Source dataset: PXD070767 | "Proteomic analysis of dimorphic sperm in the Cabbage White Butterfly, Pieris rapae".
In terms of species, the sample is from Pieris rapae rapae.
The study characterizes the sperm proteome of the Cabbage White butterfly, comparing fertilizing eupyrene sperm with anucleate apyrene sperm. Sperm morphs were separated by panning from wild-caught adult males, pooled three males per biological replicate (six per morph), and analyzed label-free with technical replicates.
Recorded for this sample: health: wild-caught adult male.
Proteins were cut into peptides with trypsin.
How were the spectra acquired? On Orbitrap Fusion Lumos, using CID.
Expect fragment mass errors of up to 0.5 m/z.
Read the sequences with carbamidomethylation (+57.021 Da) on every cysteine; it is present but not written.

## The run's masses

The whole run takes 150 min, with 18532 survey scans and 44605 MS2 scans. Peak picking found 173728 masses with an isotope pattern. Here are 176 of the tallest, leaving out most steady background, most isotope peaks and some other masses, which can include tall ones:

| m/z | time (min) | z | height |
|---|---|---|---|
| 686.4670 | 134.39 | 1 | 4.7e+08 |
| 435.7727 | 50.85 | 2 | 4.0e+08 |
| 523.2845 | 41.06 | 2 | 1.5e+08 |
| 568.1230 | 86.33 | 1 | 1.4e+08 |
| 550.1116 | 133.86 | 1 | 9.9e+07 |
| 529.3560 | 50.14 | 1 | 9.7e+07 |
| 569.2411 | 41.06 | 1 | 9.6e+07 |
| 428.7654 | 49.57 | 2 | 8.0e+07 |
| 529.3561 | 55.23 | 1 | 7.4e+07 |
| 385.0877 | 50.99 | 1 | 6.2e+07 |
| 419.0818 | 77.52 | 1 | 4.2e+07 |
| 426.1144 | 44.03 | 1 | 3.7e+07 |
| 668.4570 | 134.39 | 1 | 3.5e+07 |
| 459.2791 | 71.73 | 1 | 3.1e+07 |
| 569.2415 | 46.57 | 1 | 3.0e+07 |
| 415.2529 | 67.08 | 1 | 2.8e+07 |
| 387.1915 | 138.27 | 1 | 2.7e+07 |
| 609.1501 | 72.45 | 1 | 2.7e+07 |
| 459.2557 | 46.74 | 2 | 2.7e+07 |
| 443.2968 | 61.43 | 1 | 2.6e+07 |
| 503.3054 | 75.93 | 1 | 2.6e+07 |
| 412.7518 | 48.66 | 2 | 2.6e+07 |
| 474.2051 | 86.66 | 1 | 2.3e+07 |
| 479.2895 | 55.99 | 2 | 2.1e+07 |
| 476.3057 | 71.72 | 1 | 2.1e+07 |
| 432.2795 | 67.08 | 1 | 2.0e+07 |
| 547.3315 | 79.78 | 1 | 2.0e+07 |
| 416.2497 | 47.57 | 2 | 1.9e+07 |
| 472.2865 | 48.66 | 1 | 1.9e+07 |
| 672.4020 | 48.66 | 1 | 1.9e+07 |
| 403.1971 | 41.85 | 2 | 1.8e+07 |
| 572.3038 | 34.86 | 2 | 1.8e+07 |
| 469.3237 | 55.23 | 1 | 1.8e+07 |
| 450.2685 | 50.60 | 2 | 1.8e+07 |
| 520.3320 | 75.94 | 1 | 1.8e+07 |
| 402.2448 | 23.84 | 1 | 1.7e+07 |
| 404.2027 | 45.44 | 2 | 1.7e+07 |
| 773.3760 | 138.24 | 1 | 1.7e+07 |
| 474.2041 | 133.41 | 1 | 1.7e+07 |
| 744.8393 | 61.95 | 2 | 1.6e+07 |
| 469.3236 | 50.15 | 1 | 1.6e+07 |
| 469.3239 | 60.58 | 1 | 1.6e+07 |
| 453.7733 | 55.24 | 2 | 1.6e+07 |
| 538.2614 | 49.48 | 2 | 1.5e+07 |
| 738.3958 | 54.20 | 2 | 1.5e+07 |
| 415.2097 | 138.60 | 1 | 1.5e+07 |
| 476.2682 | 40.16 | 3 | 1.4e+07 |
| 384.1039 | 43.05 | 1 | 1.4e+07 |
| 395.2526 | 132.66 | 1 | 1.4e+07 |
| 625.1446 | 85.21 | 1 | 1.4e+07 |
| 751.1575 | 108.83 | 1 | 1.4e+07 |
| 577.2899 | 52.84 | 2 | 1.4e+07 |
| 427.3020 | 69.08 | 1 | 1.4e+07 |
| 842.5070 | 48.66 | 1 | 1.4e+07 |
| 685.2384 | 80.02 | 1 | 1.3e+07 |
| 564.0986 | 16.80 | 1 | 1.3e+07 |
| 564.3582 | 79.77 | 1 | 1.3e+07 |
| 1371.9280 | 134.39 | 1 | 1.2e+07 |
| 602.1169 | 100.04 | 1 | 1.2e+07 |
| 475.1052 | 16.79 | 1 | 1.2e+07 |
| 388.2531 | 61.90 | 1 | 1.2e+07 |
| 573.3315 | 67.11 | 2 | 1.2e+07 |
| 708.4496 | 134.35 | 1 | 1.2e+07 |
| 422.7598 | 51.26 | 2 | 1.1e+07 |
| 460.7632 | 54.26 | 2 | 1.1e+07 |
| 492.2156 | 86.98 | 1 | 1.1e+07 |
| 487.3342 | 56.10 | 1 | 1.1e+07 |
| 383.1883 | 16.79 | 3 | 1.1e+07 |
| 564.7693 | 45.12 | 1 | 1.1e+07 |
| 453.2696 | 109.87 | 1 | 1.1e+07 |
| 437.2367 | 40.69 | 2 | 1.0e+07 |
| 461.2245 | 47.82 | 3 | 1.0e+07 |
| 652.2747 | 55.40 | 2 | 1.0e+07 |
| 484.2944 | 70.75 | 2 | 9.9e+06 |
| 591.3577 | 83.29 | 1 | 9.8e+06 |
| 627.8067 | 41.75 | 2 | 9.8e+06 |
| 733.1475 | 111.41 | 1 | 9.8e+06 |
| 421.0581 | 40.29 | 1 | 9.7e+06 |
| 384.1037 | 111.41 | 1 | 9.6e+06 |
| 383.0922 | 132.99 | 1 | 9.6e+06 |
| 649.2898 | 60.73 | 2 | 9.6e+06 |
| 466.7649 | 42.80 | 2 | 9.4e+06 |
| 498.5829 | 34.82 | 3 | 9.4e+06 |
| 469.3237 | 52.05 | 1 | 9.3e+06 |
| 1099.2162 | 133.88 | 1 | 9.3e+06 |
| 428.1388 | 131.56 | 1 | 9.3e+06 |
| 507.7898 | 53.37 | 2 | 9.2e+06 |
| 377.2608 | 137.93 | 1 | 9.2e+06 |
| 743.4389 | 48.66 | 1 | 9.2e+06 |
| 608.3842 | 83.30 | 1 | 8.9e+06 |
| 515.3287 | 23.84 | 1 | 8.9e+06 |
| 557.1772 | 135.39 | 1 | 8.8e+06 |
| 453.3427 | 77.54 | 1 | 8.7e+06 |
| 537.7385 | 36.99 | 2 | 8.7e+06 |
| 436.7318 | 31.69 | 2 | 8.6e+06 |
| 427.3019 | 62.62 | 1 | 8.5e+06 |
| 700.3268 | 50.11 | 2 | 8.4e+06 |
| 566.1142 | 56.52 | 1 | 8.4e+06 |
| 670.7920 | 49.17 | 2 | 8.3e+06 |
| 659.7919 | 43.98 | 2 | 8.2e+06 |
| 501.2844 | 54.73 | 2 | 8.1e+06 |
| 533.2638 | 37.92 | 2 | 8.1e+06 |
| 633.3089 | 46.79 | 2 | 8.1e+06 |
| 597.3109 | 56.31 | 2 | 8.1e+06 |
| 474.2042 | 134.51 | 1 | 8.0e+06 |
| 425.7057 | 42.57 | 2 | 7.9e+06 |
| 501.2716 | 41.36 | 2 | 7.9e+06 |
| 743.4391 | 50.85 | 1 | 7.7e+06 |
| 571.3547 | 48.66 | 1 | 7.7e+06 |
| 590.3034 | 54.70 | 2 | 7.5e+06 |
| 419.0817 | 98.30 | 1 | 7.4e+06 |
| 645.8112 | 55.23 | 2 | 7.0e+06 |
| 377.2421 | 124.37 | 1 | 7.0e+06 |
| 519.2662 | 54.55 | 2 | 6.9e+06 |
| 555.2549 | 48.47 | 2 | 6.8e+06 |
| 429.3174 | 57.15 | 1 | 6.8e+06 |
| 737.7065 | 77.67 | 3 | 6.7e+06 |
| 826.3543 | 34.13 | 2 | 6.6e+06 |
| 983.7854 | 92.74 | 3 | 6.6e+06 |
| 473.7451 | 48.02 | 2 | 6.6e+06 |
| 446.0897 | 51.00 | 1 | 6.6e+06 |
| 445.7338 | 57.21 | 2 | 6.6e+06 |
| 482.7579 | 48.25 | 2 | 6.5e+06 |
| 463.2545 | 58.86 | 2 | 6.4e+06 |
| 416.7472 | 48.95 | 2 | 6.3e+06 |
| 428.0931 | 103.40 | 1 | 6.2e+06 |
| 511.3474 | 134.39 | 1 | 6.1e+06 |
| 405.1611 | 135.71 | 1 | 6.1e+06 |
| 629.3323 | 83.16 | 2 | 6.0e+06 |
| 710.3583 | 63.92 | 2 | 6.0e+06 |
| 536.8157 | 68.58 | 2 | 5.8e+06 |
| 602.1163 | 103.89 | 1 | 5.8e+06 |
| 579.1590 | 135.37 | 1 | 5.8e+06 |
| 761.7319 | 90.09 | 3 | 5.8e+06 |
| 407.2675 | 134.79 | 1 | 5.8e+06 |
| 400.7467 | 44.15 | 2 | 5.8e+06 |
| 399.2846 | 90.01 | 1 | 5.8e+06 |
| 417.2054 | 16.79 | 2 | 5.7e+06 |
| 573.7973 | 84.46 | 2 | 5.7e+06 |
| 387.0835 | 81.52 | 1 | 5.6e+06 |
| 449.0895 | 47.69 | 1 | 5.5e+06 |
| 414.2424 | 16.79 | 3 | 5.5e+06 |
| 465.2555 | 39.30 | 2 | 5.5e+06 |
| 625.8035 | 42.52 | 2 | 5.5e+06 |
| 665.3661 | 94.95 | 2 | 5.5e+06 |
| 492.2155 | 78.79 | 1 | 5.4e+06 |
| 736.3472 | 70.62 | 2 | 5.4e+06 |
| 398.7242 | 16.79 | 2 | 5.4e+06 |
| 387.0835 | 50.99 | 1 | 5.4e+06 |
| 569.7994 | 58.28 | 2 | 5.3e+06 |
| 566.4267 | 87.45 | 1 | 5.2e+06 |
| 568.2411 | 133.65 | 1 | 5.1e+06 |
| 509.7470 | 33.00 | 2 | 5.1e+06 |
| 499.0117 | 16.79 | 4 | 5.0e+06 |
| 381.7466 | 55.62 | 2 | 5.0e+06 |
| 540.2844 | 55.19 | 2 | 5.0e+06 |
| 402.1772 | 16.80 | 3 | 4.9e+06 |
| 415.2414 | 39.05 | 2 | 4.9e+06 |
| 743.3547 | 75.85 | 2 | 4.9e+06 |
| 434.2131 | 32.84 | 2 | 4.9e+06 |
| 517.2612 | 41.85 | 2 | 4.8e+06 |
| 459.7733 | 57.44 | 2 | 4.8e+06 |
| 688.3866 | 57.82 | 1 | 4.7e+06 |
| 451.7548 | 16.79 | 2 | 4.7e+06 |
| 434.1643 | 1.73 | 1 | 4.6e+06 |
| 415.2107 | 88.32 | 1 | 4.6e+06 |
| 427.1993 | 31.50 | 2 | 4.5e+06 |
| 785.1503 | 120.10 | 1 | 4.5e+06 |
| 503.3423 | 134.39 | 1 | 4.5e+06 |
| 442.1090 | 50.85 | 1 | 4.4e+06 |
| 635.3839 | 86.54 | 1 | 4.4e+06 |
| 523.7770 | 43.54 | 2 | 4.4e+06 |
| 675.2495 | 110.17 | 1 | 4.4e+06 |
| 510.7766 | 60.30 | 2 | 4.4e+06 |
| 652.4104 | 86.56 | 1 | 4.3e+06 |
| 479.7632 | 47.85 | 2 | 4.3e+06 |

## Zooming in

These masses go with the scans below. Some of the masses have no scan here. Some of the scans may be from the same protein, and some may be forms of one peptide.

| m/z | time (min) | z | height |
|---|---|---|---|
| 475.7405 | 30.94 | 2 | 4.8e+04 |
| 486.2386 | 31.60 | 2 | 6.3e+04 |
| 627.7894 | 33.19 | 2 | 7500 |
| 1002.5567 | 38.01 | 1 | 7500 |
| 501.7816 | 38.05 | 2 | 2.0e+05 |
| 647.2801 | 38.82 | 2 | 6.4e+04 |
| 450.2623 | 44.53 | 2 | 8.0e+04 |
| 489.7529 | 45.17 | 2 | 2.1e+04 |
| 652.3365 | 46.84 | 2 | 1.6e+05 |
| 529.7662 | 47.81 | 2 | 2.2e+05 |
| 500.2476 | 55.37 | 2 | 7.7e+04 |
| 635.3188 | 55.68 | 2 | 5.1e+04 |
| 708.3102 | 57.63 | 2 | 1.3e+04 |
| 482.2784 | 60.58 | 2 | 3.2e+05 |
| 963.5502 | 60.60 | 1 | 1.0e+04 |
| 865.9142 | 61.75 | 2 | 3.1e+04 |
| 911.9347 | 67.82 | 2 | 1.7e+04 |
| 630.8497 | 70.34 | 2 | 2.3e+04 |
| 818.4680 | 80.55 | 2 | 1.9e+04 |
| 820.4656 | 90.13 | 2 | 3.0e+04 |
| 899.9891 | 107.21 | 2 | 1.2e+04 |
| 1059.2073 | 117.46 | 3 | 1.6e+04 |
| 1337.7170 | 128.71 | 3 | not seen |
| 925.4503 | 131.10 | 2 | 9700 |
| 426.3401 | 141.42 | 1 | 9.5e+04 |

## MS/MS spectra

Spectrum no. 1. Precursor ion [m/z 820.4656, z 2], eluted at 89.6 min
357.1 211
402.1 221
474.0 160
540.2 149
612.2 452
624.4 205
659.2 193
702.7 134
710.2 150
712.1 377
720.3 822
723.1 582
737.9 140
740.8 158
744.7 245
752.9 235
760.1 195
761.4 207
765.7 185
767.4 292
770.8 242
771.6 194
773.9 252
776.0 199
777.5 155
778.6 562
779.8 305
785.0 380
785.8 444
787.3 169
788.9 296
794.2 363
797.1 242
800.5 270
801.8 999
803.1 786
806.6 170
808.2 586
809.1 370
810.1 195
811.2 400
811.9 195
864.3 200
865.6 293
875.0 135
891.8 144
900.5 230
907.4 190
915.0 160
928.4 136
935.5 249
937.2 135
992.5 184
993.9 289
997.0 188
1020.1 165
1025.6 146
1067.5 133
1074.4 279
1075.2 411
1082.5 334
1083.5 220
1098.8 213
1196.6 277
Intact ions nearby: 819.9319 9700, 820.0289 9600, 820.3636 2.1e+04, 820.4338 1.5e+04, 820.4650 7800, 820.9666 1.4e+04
Likeliest peptide: TVSGVNGPLVILDEVK
Assignment confidence: 35%
Also possible: none
Protein: Vacuolar proton pump subunit B (PIBRA_LOCUS12761, A0A9P0TWS5, Pieris brassicae), if the peptide is right
Labelled peaks: 928.4 (y8), 1025.6 (y9), 1082.5 (y10), 1196.6 (y11), 720.3 (y14^2), 712.1 (b8), 357.1 (y3-H2O), 540.2 (b6-H2O), 907.4 (b10-NH3), 811.2 (prec-H2O^2), 1083.5 (y10+i)

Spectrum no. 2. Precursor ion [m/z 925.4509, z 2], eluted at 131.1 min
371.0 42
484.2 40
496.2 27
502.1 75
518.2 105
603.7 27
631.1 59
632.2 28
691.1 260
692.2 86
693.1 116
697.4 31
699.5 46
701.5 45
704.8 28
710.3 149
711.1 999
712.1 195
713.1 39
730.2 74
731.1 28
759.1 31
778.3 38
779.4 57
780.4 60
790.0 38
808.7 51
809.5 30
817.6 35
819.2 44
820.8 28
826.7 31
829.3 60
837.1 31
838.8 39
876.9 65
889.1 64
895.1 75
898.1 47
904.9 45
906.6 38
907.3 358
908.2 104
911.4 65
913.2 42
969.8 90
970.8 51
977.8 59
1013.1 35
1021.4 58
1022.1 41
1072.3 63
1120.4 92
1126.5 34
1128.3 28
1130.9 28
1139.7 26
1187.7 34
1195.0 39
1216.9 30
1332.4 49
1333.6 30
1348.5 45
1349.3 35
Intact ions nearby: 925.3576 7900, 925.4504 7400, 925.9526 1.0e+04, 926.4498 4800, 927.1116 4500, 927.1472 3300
Likeliest peptide: (ac)-MNTIDIVNEFLDDLR
Assignment confidence: 99%
Also possible: none
Protein: Carboxylesterase type B domain-containing protein (PIBRA_LOCUS12092, A0A9P0XF53, Pieris brassicae)
Labelled peaks: 518.2 (y4), 631.1 (y5), 778.3 (y6), 907.3 (y7), 1021.4 (y8), 1120.4 (y9), 1348.5 (y11), 838.8 (y14^2), 502.1 (b4), 730.2 (b6), 829.3 (b7), 1072.3 (b9), 371.0 (b3-H2O), 484.2 (b4-H2O), 632.2 (y5+i), 731.1 (b6+i), 908.2 (y7+i), 1349.3 (y11+i)

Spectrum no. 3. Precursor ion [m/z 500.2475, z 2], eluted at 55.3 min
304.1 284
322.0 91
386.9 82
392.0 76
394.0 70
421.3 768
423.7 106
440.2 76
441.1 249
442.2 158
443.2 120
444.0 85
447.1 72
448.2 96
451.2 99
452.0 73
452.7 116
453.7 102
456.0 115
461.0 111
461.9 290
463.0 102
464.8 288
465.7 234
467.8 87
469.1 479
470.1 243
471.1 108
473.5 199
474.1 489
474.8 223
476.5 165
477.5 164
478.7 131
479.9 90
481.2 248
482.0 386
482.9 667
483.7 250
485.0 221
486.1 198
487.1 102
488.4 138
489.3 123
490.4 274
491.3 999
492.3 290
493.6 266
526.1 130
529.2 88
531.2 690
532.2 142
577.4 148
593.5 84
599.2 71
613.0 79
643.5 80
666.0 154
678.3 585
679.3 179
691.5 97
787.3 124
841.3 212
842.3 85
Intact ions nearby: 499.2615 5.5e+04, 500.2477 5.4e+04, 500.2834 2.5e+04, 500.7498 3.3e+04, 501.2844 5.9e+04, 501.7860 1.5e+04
Likeliest peptide: ASYFGGELR
Assignment confidence: 99%
Also possible: none
Protein: Cytochrome b-c1 complex subunit 2, mitochondrial (PMACD_LOCUS11918, A0A821VJP4, Pieris macdunnoughi)
Labelled peaks: 474.1 (y4), 531.2 (y5), 678.3 (y6), 841.3 (y7), 421.3 (y7^2), 464.8 (y8^2), 322.0 (b3), 469.1 (b4), 526.1 (b5), 304.1 (b3-H2O), 491.3 (prec-H2O^2), 532.2 (y5+i), 679.3 (y6+i), 842.3 (y7+i)

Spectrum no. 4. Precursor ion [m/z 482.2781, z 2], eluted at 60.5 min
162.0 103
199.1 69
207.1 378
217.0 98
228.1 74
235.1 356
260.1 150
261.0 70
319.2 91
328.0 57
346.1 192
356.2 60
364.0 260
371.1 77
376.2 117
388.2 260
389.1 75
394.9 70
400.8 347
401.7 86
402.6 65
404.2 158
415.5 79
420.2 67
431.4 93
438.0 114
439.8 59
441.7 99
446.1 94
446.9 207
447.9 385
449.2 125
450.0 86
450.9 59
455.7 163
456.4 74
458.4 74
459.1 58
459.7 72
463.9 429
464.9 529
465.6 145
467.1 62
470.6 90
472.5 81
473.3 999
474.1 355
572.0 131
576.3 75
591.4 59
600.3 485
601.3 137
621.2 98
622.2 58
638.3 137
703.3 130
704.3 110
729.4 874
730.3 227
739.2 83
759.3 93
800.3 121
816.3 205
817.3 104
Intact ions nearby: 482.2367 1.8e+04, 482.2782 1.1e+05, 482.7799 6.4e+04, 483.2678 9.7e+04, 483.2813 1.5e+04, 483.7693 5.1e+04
Likeliest peptide: FSEIVQLK
Assignment confidence: 99%
Also possible: none
Protein: Vacuolar proton pump subunit B (PIBRA_LOCUS12761, A0A9P0TWS5, Pieris brassicae)
Labelled peaks: 260.1 (y2), 388.2 (y3), 600.3 (y5), 729.4 (y6), 816.3 (y7), 235.1 (b2), 364.0 (b3), 576.3 (b5), 371.1 (y3-NH3), 217.0 (b2-H2O), 346.1 (b3-H2O), 459.1 (b4-H2O), 800.3 (b7-NH3), 207.1 (a2), 473.3 (prec-H2O^2), 389.1 (y3+i), 601.3 (y5+i), 730.3 (y6+i)

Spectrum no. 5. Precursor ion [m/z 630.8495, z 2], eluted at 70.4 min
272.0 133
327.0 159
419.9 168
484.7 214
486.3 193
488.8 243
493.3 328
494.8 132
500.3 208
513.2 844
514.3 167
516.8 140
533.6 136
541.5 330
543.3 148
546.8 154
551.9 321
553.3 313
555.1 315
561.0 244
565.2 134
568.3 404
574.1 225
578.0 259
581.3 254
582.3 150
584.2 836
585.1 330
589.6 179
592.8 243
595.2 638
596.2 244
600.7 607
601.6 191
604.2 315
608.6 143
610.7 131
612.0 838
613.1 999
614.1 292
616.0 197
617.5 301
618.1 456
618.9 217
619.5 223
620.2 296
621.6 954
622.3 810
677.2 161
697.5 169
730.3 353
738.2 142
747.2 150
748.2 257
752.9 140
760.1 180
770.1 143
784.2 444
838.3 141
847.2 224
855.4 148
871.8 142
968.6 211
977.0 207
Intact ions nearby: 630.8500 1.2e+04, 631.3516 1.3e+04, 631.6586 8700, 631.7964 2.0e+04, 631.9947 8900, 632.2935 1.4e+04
Likeliest peptide: YEIASLAPQIR
Assignment confidence: 98%
Also possible: none
Protein: Cytochrome b-c1 complex subunit 2, mitochondrial (PMACD_LOCUS11918, A0A821VJP4, Pieris macdunnoughi)
Labelled peaks: 513.2 (y4), 584.2 (y5), 784.2 (y7), 855.4 (y8), 968.6 (y9), 484.7 (y9^2), 677.2 (b6), 748.2 (b7), 838.3 (y8-NH3), 730.3 (b7-H2O), 621.6 (prec-H2O^2), 514.3 (y4+i), 585.1 (y5+i)

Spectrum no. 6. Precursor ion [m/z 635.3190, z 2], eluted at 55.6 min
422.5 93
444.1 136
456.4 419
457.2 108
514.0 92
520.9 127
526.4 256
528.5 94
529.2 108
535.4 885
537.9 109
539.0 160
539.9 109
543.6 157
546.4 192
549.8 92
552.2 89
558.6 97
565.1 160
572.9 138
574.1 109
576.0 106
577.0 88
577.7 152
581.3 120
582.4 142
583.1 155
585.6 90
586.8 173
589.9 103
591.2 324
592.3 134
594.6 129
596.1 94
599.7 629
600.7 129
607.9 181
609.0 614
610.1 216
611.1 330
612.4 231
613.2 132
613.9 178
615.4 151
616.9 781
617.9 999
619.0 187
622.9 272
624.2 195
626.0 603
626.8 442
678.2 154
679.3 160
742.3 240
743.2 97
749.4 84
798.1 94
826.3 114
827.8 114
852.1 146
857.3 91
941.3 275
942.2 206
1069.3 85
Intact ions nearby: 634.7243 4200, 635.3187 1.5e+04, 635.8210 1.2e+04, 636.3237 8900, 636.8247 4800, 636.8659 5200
Likeliest peptide: SLQDFSVTSSAK
Assignment confidence: 90%
Also possible: none
Protein: Lamin (PMACD_LOCUS3126, A0A821P2V1, Pieris macdunnoughi)
Labelled peaks: 679.3 (y7), 826.3 (y8), 941.3 (y9), 1069.3 (y10), 535.4 (y10^2), 444.1 (b4), 591.2 (b5), 678.2 (b6), 626.0 (prec-H2O^2), 942.2 (y9+i)

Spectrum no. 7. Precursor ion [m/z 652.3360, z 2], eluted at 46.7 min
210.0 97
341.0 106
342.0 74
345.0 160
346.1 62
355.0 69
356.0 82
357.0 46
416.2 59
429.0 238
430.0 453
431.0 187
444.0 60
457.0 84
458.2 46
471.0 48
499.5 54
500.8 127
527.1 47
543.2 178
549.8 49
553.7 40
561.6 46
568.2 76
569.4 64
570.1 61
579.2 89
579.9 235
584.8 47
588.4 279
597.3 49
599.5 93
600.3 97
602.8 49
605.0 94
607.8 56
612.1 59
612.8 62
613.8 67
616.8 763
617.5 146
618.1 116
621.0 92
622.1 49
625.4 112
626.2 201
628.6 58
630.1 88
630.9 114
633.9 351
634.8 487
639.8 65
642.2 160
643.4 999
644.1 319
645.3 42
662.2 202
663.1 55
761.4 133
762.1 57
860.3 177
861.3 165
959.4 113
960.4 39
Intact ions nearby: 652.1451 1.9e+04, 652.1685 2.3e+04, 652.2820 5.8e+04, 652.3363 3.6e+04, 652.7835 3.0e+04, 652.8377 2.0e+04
Likeliest peptide: CAIVVVGSNQEK
Assignment confidence: 90%
Also possible: none
Protein: Cytochrome b-c1 complex subunit 2, mitochondrial (PMACD_LOCUS11918, A0A821VJP4, Pieris macdunnoughi)
Labelled peaks: 662.2 (y6), 761.4 (y7), 860.3 (y8), 959.4 (y9), 345.0 (b3), 444.0 (b4), 543.2 (b5), 642.2 (b6), 416.2 (a4), 643.4 (prec-H2O^2), 663.1 (y6+i), 960.4 (y9+i)

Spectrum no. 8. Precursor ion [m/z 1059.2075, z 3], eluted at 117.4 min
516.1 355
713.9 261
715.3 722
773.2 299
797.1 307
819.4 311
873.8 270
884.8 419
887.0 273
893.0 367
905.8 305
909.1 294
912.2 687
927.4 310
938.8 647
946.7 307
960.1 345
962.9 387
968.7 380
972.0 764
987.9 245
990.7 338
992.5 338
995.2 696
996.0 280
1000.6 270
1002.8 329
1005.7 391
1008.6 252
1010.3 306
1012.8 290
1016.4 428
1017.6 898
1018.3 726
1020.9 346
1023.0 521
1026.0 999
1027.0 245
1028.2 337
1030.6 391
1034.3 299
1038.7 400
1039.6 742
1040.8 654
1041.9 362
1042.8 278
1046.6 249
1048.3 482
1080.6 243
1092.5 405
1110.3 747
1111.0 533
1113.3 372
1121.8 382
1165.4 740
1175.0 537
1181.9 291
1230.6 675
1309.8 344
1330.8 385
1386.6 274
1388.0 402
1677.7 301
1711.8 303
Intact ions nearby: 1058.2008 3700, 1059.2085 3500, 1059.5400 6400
Likeliest peptide: VAISGEDTSGVPLEDLQQASSYLVQALDIR at M+1
Assignment confidence: 35%
Also possible: VAISGEDTSGVPLEDLQQ(deam)ASSYLVQALDIR - 15%
Protein: AMP deaminase (PMACD_LOCUS8390, A0A821T4Z2, Pieris macdunnoughi), if the peptide is right
Labelled peaks, assuming the first: 516.1 (y4), 715.3 (y6), 927.4 (y8), 1309.8 (y24^2), 773.2 (b8), 1016.4 (b11), 1711.8 (b17), 1230.6 (b24^2), 1386.6 (b27^2), 1034.3 (b21-H2O^2)

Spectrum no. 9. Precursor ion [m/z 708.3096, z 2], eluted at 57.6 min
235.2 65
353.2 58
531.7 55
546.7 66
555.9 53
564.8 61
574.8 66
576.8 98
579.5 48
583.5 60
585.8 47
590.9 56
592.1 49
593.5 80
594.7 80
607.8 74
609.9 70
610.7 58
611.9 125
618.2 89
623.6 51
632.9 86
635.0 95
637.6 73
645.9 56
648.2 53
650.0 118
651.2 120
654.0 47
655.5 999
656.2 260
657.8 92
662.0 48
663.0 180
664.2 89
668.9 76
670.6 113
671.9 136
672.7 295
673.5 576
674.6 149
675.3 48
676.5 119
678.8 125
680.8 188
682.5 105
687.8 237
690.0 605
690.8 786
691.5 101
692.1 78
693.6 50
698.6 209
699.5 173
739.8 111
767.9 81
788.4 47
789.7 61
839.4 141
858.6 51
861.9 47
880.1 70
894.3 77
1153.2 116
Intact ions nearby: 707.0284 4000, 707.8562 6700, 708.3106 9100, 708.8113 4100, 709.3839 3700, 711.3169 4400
Likeliest peptide: unknown

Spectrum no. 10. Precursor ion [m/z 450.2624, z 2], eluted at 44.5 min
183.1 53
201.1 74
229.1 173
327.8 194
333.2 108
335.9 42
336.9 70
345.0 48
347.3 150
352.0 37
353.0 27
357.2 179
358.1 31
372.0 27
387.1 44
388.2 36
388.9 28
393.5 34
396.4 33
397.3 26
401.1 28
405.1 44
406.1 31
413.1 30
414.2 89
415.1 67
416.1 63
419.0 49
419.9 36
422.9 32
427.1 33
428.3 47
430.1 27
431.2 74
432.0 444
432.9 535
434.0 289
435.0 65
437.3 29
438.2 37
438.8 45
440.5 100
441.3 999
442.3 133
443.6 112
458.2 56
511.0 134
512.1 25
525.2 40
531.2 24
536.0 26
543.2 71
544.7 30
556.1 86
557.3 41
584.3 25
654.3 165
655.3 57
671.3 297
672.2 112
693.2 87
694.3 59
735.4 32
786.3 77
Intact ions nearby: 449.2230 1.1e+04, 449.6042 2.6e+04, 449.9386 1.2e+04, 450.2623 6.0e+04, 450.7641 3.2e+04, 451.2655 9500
Likeliest peptide: no confident match

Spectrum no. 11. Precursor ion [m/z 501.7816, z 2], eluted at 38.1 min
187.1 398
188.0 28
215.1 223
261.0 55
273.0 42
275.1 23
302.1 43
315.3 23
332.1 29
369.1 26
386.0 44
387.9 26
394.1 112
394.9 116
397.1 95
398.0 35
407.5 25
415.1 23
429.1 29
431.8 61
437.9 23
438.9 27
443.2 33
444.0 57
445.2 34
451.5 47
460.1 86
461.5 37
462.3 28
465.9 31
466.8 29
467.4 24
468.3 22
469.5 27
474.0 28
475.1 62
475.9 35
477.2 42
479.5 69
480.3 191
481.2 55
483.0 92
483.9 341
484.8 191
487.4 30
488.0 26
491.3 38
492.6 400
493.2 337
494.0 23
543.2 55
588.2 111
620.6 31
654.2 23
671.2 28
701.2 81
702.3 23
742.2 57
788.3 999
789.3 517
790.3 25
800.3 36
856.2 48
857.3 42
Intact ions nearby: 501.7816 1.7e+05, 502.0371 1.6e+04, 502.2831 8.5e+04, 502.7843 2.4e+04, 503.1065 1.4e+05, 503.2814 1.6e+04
Likeliest peptide: TISLQQANK
Assignment confidence: 99%
Also possible: none
Protein: Vacuolar proton pump subunit B (PIBRA_LOCUS12761, A0A9P0TWS5, Pieris brassicae)
Labelled peaks: 261.0 (y2), 332.1 (y3), 460.1 (y4), 588.2 (y5), 701.2 (y6), 788.3 (y7), 394.9 (y7^2), 215.1 (b2), 302.1 (b3), 415.1 (b4), 543.2 (b5), 671.2 (b6), 742.2 (b7), 397.1 (b4-H2O), 654.2 (b6-NH3), 187.1 (a2), 492.6 (prec-H2O^2), 398.0 (b4-H2O+i), 702.3 (y6+i), 789.3 (y7+i)

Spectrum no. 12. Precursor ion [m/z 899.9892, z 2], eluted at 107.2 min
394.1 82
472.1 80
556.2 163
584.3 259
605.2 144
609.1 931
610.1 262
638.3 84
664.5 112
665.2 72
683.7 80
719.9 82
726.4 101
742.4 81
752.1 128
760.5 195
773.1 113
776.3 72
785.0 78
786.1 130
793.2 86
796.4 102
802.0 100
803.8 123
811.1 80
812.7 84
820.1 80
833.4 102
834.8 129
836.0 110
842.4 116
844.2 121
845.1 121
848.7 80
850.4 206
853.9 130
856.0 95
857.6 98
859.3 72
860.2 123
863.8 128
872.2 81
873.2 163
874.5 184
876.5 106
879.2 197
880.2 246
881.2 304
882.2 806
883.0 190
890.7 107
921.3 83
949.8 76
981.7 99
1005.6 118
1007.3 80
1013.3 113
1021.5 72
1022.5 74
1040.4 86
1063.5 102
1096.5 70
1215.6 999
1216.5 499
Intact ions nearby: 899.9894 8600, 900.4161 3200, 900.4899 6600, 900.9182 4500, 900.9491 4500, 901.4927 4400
Likeliest peptide: EVIELPLMNPELFVR
Assignment confidence: 90%
Also possible: none
Protein: AAA+ ATPase domain-containing protein (PIBRA_LOCUS11412, A0A9P0XI73, Pieris brassicae)
Labelled peaks: 760.5 (y6), 874.5 (y7), 1005.6 (y8), 1215.6 (y10), 665.2 (y11^2), 786.1 (y13^2), 584.3 (b5), 742.4 (y6-H2O), 776.3 (b7-H2O), 1021.5 (b9-H2O), 1022.5 (b9-NH3), 1216.5 (y10+i)

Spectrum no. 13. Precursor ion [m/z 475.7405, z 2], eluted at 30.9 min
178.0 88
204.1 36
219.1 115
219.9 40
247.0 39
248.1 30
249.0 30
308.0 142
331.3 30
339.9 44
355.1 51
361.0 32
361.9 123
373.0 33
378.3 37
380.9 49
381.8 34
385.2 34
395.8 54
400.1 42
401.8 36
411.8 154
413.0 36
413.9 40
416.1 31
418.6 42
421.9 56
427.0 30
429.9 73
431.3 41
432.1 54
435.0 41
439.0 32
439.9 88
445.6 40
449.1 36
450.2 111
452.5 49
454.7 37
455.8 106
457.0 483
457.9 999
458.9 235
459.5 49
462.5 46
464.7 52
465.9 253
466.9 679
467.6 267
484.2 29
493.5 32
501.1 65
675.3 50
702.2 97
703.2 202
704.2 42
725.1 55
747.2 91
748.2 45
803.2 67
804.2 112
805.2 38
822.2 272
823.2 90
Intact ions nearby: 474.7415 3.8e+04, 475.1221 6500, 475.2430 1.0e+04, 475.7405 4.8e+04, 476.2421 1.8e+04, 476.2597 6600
Likeliest peptide: KPCDFVGK
Assignment confidence: 55%
Also possible: none
Protein: NADH dehydrogenase [ubiquinone] 1 alpha subcomplex subunit 6 (PIBRA_LOCUS4474, A0A9P0XA36, Pieris brassicae), if the peptide is right
Labelled peaks: 204.1 (y2), 450.2 (y4), 725.1 (y6), 822.2 (y7), 411.8 (y7^2), 501.1 (b4), 747.2 (b6), 804.2 (b7), 466.9 (prec-H2O^2), 467.6 (prec-NH3^2), 748.2 (b6+i), 823.2 (y7+i)

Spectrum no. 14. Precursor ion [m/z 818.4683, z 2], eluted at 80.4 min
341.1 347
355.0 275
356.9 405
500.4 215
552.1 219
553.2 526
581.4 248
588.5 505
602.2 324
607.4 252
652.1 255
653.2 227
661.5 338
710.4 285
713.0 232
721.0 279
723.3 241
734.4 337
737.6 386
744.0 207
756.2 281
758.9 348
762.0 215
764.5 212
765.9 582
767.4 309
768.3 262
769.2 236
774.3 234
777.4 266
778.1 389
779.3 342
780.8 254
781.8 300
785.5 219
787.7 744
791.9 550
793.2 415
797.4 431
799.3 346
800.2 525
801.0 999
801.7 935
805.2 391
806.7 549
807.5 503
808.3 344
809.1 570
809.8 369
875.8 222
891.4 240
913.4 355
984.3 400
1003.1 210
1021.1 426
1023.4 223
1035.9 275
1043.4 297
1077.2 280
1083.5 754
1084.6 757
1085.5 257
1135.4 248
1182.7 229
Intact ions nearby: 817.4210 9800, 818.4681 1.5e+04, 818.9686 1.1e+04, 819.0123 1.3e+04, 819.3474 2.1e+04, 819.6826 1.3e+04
Likeliest peptide: LPENVVAVPDLVTAAK
Assignment confidence: 90%
Also possible: none
Protein: Glycerol-3-phosphate dehydrogenase [NAD(+)] (PIBRA_LOCUS11802, A0A9P0XI32, Pieris brassicae)
Labelled peaks: 602.2 (y6), 913.4 (y9), 984.3 (y10), 1083.5 (y11), 1182.7 (y12), 762.0 (y15^2), 553.2 (b5), 652.1 (b6), 723.3 (b7), 891.4 (a9), 809.1 (prec-H2O^2)

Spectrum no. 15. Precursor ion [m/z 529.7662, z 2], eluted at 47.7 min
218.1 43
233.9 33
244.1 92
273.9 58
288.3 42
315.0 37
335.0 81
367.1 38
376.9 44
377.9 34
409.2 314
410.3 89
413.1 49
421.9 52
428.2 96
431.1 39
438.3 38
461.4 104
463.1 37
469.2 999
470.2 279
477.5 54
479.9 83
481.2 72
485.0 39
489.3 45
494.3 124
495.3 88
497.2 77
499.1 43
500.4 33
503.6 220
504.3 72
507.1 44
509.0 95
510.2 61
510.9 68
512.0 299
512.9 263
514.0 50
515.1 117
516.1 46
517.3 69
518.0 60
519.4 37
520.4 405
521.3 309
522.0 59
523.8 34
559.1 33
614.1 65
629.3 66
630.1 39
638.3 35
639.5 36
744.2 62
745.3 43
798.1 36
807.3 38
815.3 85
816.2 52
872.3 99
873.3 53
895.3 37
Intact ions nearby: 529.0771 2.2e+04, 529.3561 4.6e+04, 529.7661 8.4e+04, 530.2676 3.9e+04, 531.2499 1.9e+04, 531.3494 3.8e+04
Likeliest peptide: WGADNSPIAK
Assignment confidence: 99%
Also possible: none
Protein: Cytochrome b-c1 complex subunit 2, mitochondrial (PMACD_LOCUS11918, A0A821VJP4, Pieris macdunnoughi)
Labelled peaks: 218.1 (y2), 428.2 (y4), 629.3 (y6), 744.2 (y7), 815.3 (y8), 872.3 (y9), 244.1 (b2), 315.0 (b3), 497.2 (y5-H2O), 614.1 (b6-NH3), 895.3 (b9-NH3), 520.4 (prec-H2O^2), 816.2 (y8+i), 873.3 (y9+i)

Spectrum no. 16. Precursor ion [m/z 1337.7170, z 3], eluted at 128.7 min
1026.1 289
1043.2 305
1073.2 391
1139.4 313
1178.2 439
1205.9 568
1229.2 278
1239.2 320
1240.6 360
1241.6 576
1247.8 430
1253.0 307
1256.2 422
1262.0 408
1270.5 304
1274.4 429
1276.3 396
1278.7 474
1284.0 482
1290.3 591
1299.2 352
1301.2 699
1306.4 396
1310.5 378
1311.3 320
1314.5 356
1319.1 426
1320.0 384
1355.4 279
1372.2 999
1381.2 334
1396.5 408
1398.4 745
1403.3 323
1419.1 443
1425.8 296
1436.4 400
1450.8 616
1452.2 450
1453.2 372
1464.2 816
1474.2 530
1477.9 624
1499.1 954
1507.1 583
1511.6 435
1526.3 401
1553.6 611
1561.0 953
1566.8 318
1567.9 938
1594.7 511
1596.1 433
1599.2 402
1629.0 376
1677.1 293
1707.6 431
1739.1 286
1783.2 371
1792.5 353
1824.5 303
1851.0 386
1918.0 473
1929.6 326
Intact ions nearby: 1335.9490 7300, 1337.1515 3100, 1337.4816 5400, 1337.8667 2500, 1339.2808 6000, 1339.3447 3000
Likeliest peptide: ALNTGWASPQAASSREPDAAKPLERQHVDVVVNLLLR at M+2
Assignment confidence: 30%
Also possible: SIIVASIDVRGSGAMGVEAMHALNNALGTVEITDTLAAIK at M+2 - 10%
Labelled peaks, assuming the first: 1561.0 (y13), 1256.2 (y22^2), 1918.0 (b36^2)

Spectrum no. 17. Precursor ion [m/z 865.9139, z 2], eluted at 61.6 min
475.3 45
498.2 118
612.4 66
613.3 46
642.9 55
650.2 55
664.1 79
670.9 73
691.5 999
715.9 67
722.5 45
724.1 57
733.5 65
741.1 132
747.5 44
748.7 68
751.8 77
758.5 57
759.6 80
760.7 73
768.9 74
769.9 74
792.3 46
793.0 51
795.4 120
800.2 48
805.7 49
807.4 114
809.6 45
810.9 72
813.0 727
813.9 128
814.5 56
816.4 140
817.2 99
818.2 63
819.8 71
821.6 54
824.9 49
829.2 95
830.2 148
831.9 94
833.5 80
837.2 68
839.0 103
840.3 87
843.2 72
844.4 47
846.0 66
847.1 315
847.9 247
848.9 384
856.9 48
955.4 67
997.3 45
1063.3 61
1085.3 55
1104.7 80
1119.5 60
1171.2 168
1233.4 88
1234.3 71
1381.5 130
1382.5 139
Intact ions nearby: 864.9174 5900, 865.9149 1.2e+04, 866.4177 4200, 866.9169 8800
Likeliest peptide: SYVPISEDVENPEPR
Assignment confidence: 99%
Also possible: none
Protein: Uncharacterized protein (PIBRA_LOCUS9307, A0A9P0TK31, Pieris brassicae)
Labelled peaks: 498.2 (y4), 741.1 (y6), 840.3 (y7), 955.4 (y8), 1171.2 (y10), 1381.5 (y12), 691.5 (y12^2), 1119.5 (b10), 1233.4 (b11), 1234.3 (b11+i), 1382.5 (y12+i)

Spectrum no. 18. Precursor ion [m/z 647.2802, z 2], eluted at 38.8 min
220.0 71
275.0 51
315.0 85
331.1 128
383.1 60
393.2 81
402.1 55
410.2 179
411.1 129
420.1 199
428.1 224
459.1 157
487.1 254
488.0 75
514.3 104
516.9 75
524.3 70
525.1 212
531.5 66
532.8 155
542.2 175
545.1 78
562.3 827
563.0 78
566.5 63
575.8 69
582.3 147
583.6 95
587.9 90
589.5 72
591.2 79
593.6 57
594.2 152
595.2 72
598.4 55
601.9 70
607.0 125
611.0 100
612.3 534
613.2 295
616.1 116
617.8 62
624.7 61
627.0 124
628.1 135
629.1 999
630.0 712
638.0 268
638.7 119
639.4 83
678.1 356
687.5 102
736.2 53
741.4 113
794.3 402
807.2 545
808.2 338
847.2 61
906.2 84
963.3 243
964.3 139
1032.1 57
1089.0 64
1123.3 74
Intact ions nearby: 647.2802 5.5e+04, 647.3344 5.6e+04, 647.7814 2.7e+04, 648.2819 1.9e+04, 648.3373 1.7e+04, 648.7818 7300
Likeliest peptide: GICGVEACNADK
Assignment confidence: 99%
Also possible: none
Protein: Venom dipeptidyl peptidase 4 (PIBRA_LOCUS8082, A0A9P0XE64, Pieris brassicae)
Labelled peaks: 607.0 (y5), 678.1 (y6), 807.2 (y7), 906.2 (y8), 963.3 (y9), 1123.3 (y10), 562.3 (y10^2), 331.1 (b3), 487.1 (b5), 616.1 (b6), 847.2 (b8), 315.0 (y3-H2O), 459.1 (a5), 638.0 (prec-H2O^2), 488.0 (b5+i), 808.2 (y7+i), 964.3 (y9+i)

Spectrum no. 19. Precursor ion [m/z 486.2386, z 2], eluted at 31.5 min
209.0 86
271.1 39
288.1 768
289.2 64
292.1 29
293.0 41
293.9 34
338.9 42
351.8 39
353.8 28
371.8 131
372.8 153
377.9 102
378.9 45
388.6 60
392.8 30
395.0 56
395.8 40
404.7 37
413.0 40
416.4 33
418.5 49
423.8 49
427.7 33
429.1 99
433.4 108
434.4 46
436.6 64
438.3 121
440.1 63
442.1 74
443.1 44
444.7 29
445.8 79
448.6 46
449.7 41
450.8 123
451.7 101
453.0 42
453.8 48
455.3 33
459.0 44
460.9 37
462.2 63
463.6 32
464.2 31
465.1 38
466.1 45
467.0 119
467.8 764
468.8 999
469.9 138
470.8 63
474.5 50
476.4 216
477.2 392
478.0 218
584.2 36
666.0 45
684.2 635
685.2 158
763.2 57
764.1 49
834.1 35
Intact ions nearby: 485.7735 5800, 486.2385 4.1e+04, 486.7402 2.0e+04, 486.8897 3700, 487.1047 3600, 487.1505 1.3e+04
Likeliest peptide: unidentified

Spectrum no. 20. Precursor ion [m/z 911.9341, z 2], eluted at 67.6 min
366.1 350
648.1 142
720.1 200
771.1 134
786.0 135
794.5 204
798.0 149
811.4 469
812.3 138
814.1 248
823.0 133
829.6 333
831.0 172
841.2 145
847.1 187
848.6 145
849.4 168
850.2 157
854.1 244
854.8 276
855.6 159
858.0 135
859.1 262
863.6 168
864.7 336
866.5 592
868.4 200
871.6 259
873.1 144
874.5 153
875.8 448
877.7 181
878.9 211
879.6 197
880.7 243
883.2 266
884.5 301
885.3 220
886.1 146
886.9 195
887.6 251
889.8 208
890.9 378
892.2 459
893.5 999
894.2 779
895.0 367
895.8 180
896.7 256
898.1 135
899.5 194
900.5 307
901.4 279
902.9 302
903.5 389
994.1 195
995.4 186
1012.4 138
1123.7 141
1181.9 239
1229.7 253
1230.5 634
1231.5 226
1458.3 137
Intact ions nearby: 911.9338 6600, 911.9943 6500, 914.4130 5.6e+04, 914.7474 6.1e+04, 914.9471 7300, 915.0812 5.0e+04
Likeliest peptide: QIEEEAAQIYCLGGNK
Assignment confidence: 90%
Also possible: none
Protein: Venom dipeptidyl peptidase 4 (PIBRA_LOCUS8082, A0A9P0XE64, Pieris brassicae)
Labelled peaks: 648.1 (y6), 811.4 (y7), 1123.7 (y10), 771.1 (b7), 899.5 (b8), 1012.4 (b9), 995.4 (b9-NH3), 902.9 (prec-H2O^2), 812.3 (y7+i)

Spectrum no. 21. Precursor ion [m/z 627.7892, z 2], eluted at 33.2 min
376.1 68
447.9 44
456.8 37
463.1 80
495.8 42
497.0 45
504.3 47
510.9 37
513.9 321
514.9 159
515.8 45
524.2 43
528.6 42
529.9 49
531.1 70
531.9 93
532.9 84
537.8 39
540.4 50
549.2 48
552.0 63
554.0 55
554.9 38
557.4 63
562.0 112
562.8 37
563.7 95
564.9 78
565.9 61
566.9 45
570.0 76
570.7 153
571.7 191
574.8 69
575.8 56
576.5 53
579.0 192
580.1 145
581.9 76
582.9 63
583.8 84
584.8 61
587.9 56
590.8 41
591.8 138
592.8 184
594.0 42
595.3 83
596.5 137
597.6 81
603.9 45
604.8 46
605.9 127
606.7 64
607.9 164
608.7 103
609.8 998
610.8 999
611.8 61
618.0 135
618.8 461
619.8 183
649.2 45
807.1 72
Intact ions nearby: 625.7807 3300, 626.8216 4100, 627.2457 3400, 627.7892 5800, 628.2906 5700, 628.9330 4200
Likeliest peptide: ASMSASASVSGSGR
Assignment confidence: 40%
Also possible: none
Protein: Lamin (PMACD_LOCUS3126, A0A821P2V1, Pieris macdunnoughi), if the peptide is right
Labelled peaks: 376.1 (y4), 463.1 (y5), 562.0 (y6), 649.2 (y7), 807.1 (y9), 447.9 (b5), 605.9 (b7), 587.9 (b7-H2O), 618.8 (prec-H2O^2), 562.8 (y6+i), 606.7 (b7+i)

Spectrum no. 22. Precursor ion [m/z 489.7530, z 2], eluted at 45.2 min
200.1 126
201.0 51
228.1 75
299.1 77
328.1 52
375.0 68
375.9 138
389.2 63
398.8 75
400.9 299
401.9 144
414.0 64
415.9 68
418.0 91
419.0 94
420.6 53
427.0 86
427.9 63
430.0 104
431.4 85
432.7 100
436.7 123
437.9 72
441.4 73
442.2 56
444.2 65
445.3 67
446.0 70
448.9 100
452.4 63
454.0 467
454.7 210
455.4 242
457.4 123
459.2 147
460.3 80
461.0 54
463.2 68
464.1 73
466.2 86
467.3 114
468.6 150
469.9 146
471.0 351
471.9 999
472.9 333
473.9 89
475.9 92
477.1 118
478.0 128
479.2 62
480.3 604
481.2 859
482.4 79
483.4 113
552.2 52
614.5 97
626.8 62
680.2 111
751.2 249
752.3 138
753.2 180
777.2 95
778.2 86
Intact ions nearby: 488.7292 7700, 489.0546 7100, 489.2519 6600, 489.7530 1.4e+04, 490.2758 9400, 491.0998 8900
Likeliest peptide: unknown

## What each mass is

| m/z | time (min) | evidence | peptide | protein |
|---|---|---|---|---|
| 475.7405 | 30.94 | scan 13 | KPCDFVGK (uncertain) | NADH dehydrogenase [ubiquinone] 1 alpha subcomplex subunit 6 (A0A9P0XA36), if the peptide is right |
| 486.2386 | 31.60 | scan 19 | unknown | - |
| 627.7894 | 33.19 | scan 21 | ASMSASASVSGSGR (only a guess) | Lamin (A0A821P2V1), if the peptide is right |
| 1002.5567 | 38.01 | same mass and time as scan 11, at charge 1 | TISLQQANK | Vacuolar proton pump subunit B (A0A9P0TWS5) |
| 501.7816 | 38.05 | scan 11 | TISLQQANK | Vacuolar proton pump subunit B (A0A9P0TWS5) |
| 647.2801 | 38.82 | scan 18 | GICGVEACNADK | Venom dipeptidyl peptidase 4 (A0A9P0XE64) |
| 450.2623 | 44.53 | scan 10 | unknown | - |
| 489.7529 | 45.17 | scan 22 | unknown | - |
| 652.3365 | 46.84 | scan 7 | CAIVVVGSNQEK | Cytochrome b-c1 complex subunit 2, mitochondrial (A0A821VJP4) |
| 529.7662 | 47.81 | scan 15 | WGADNSPIAK | Cytochrome b-c1 complex subunit 2, mitochondrial (A0A821VJP4) |
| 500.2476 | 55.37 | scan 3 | ASYFGGELR | Cytochrome b-c1 complex subunit 2, mitochondrial (A0A821VJP4) |
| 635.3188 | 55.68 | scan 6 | SLQDFSVTSSAK | Lamin (A0A821P2V1) |
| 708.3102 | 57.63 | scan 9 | unknown | - |
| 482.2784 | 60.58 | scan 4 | FSEIVQLK | Vacuolar proton pump subunit B (A0A9P0TWS5) |
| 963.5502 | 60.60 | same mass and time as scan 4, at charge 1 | FSEIVQLK | Vacuolar proton pump subunit B (A0A9P0TWS5) |
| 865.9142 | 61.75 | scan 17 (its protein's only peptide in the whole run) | SYVPISEDVENPEPR | Uncharacterized protein (A0A9P0TK31) (rests on one peptide) |
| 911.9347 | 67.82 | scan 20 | QIEEEAAQIYCLGGNK | Venom dipeptidyl peptidase 4 (A0A9P0XE64) |
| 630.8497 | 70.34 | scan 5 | YEIASLAPQIR | Cytochrome b-c1 complex subunit 2, mitochondrial (A0A821VJP4) |
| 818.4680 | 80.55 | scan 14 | LPENVVAVPDLVTAAK | Glycerol-3-phosphate dehydrogenase [NAD(+)] (A0A9P0XI32) |
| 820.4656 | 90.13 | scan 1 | TVSGVNGPLVILDEVK (only a guess) | Vacuolar proton pump subunit B (A0A9P0TWS5), if the peptide is right |
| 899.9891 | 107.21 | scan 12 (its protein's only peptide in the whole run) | EVIELPLMNPELFVR | AAA+ ATPase domain-containing protein (A0A9P0XI73) (rests on one peptide) |
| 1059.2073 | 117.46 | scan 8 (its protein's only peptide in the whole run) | VAISGEDTSGVPLEDLQQASSYLVQALDIR at M+1 (only a guess) | AMP deaminase (A0A821T4Z2), if the peptide is right (rests on one peptide) |
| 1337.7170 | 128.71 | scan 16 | ALNTGWASPQAASSREPDAAKPLERQHVDVVVNLLLR at M+2 (only a guess) | - |
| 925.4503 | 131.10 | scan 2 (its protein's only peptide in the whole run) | (ac)-MNTIDIVNEFLDDLR | Carboxylesterase type B domain-containing protein (A0A9P0XF53) (rests on one peptide) |
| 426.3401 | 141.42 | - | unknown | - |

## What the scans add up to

- Scans 3, 5, 7 and 15: 4 peptides of Cytochrome b-c1 complex subunit 2, mitochondrial (PMACD_LOCUS11918, A0A821VJP4, Pieris macdunnoughi). These scans cover residues 153-163, 209-220, 241-249 and 291-300 of its 437 residues.
- Scans 4 and 11: 2 peptides of Vacuolar proton pump subunit B (PIBRA_LOCUS12761, A0A9P0TWS5, Pieris brassicae). These scans cover residues 4-12 and 51-58 of its 494 residues. Scan 1 may belong here too.
- Scans 18 and 20: 2 peptides of Venom dipeptidyl peptidase 4 (PIBRA_LOCUS8082, A0A9P0XE64, Pieris brassicae). These scans cover residues 753-764 and 880-895 of its 1256 residues.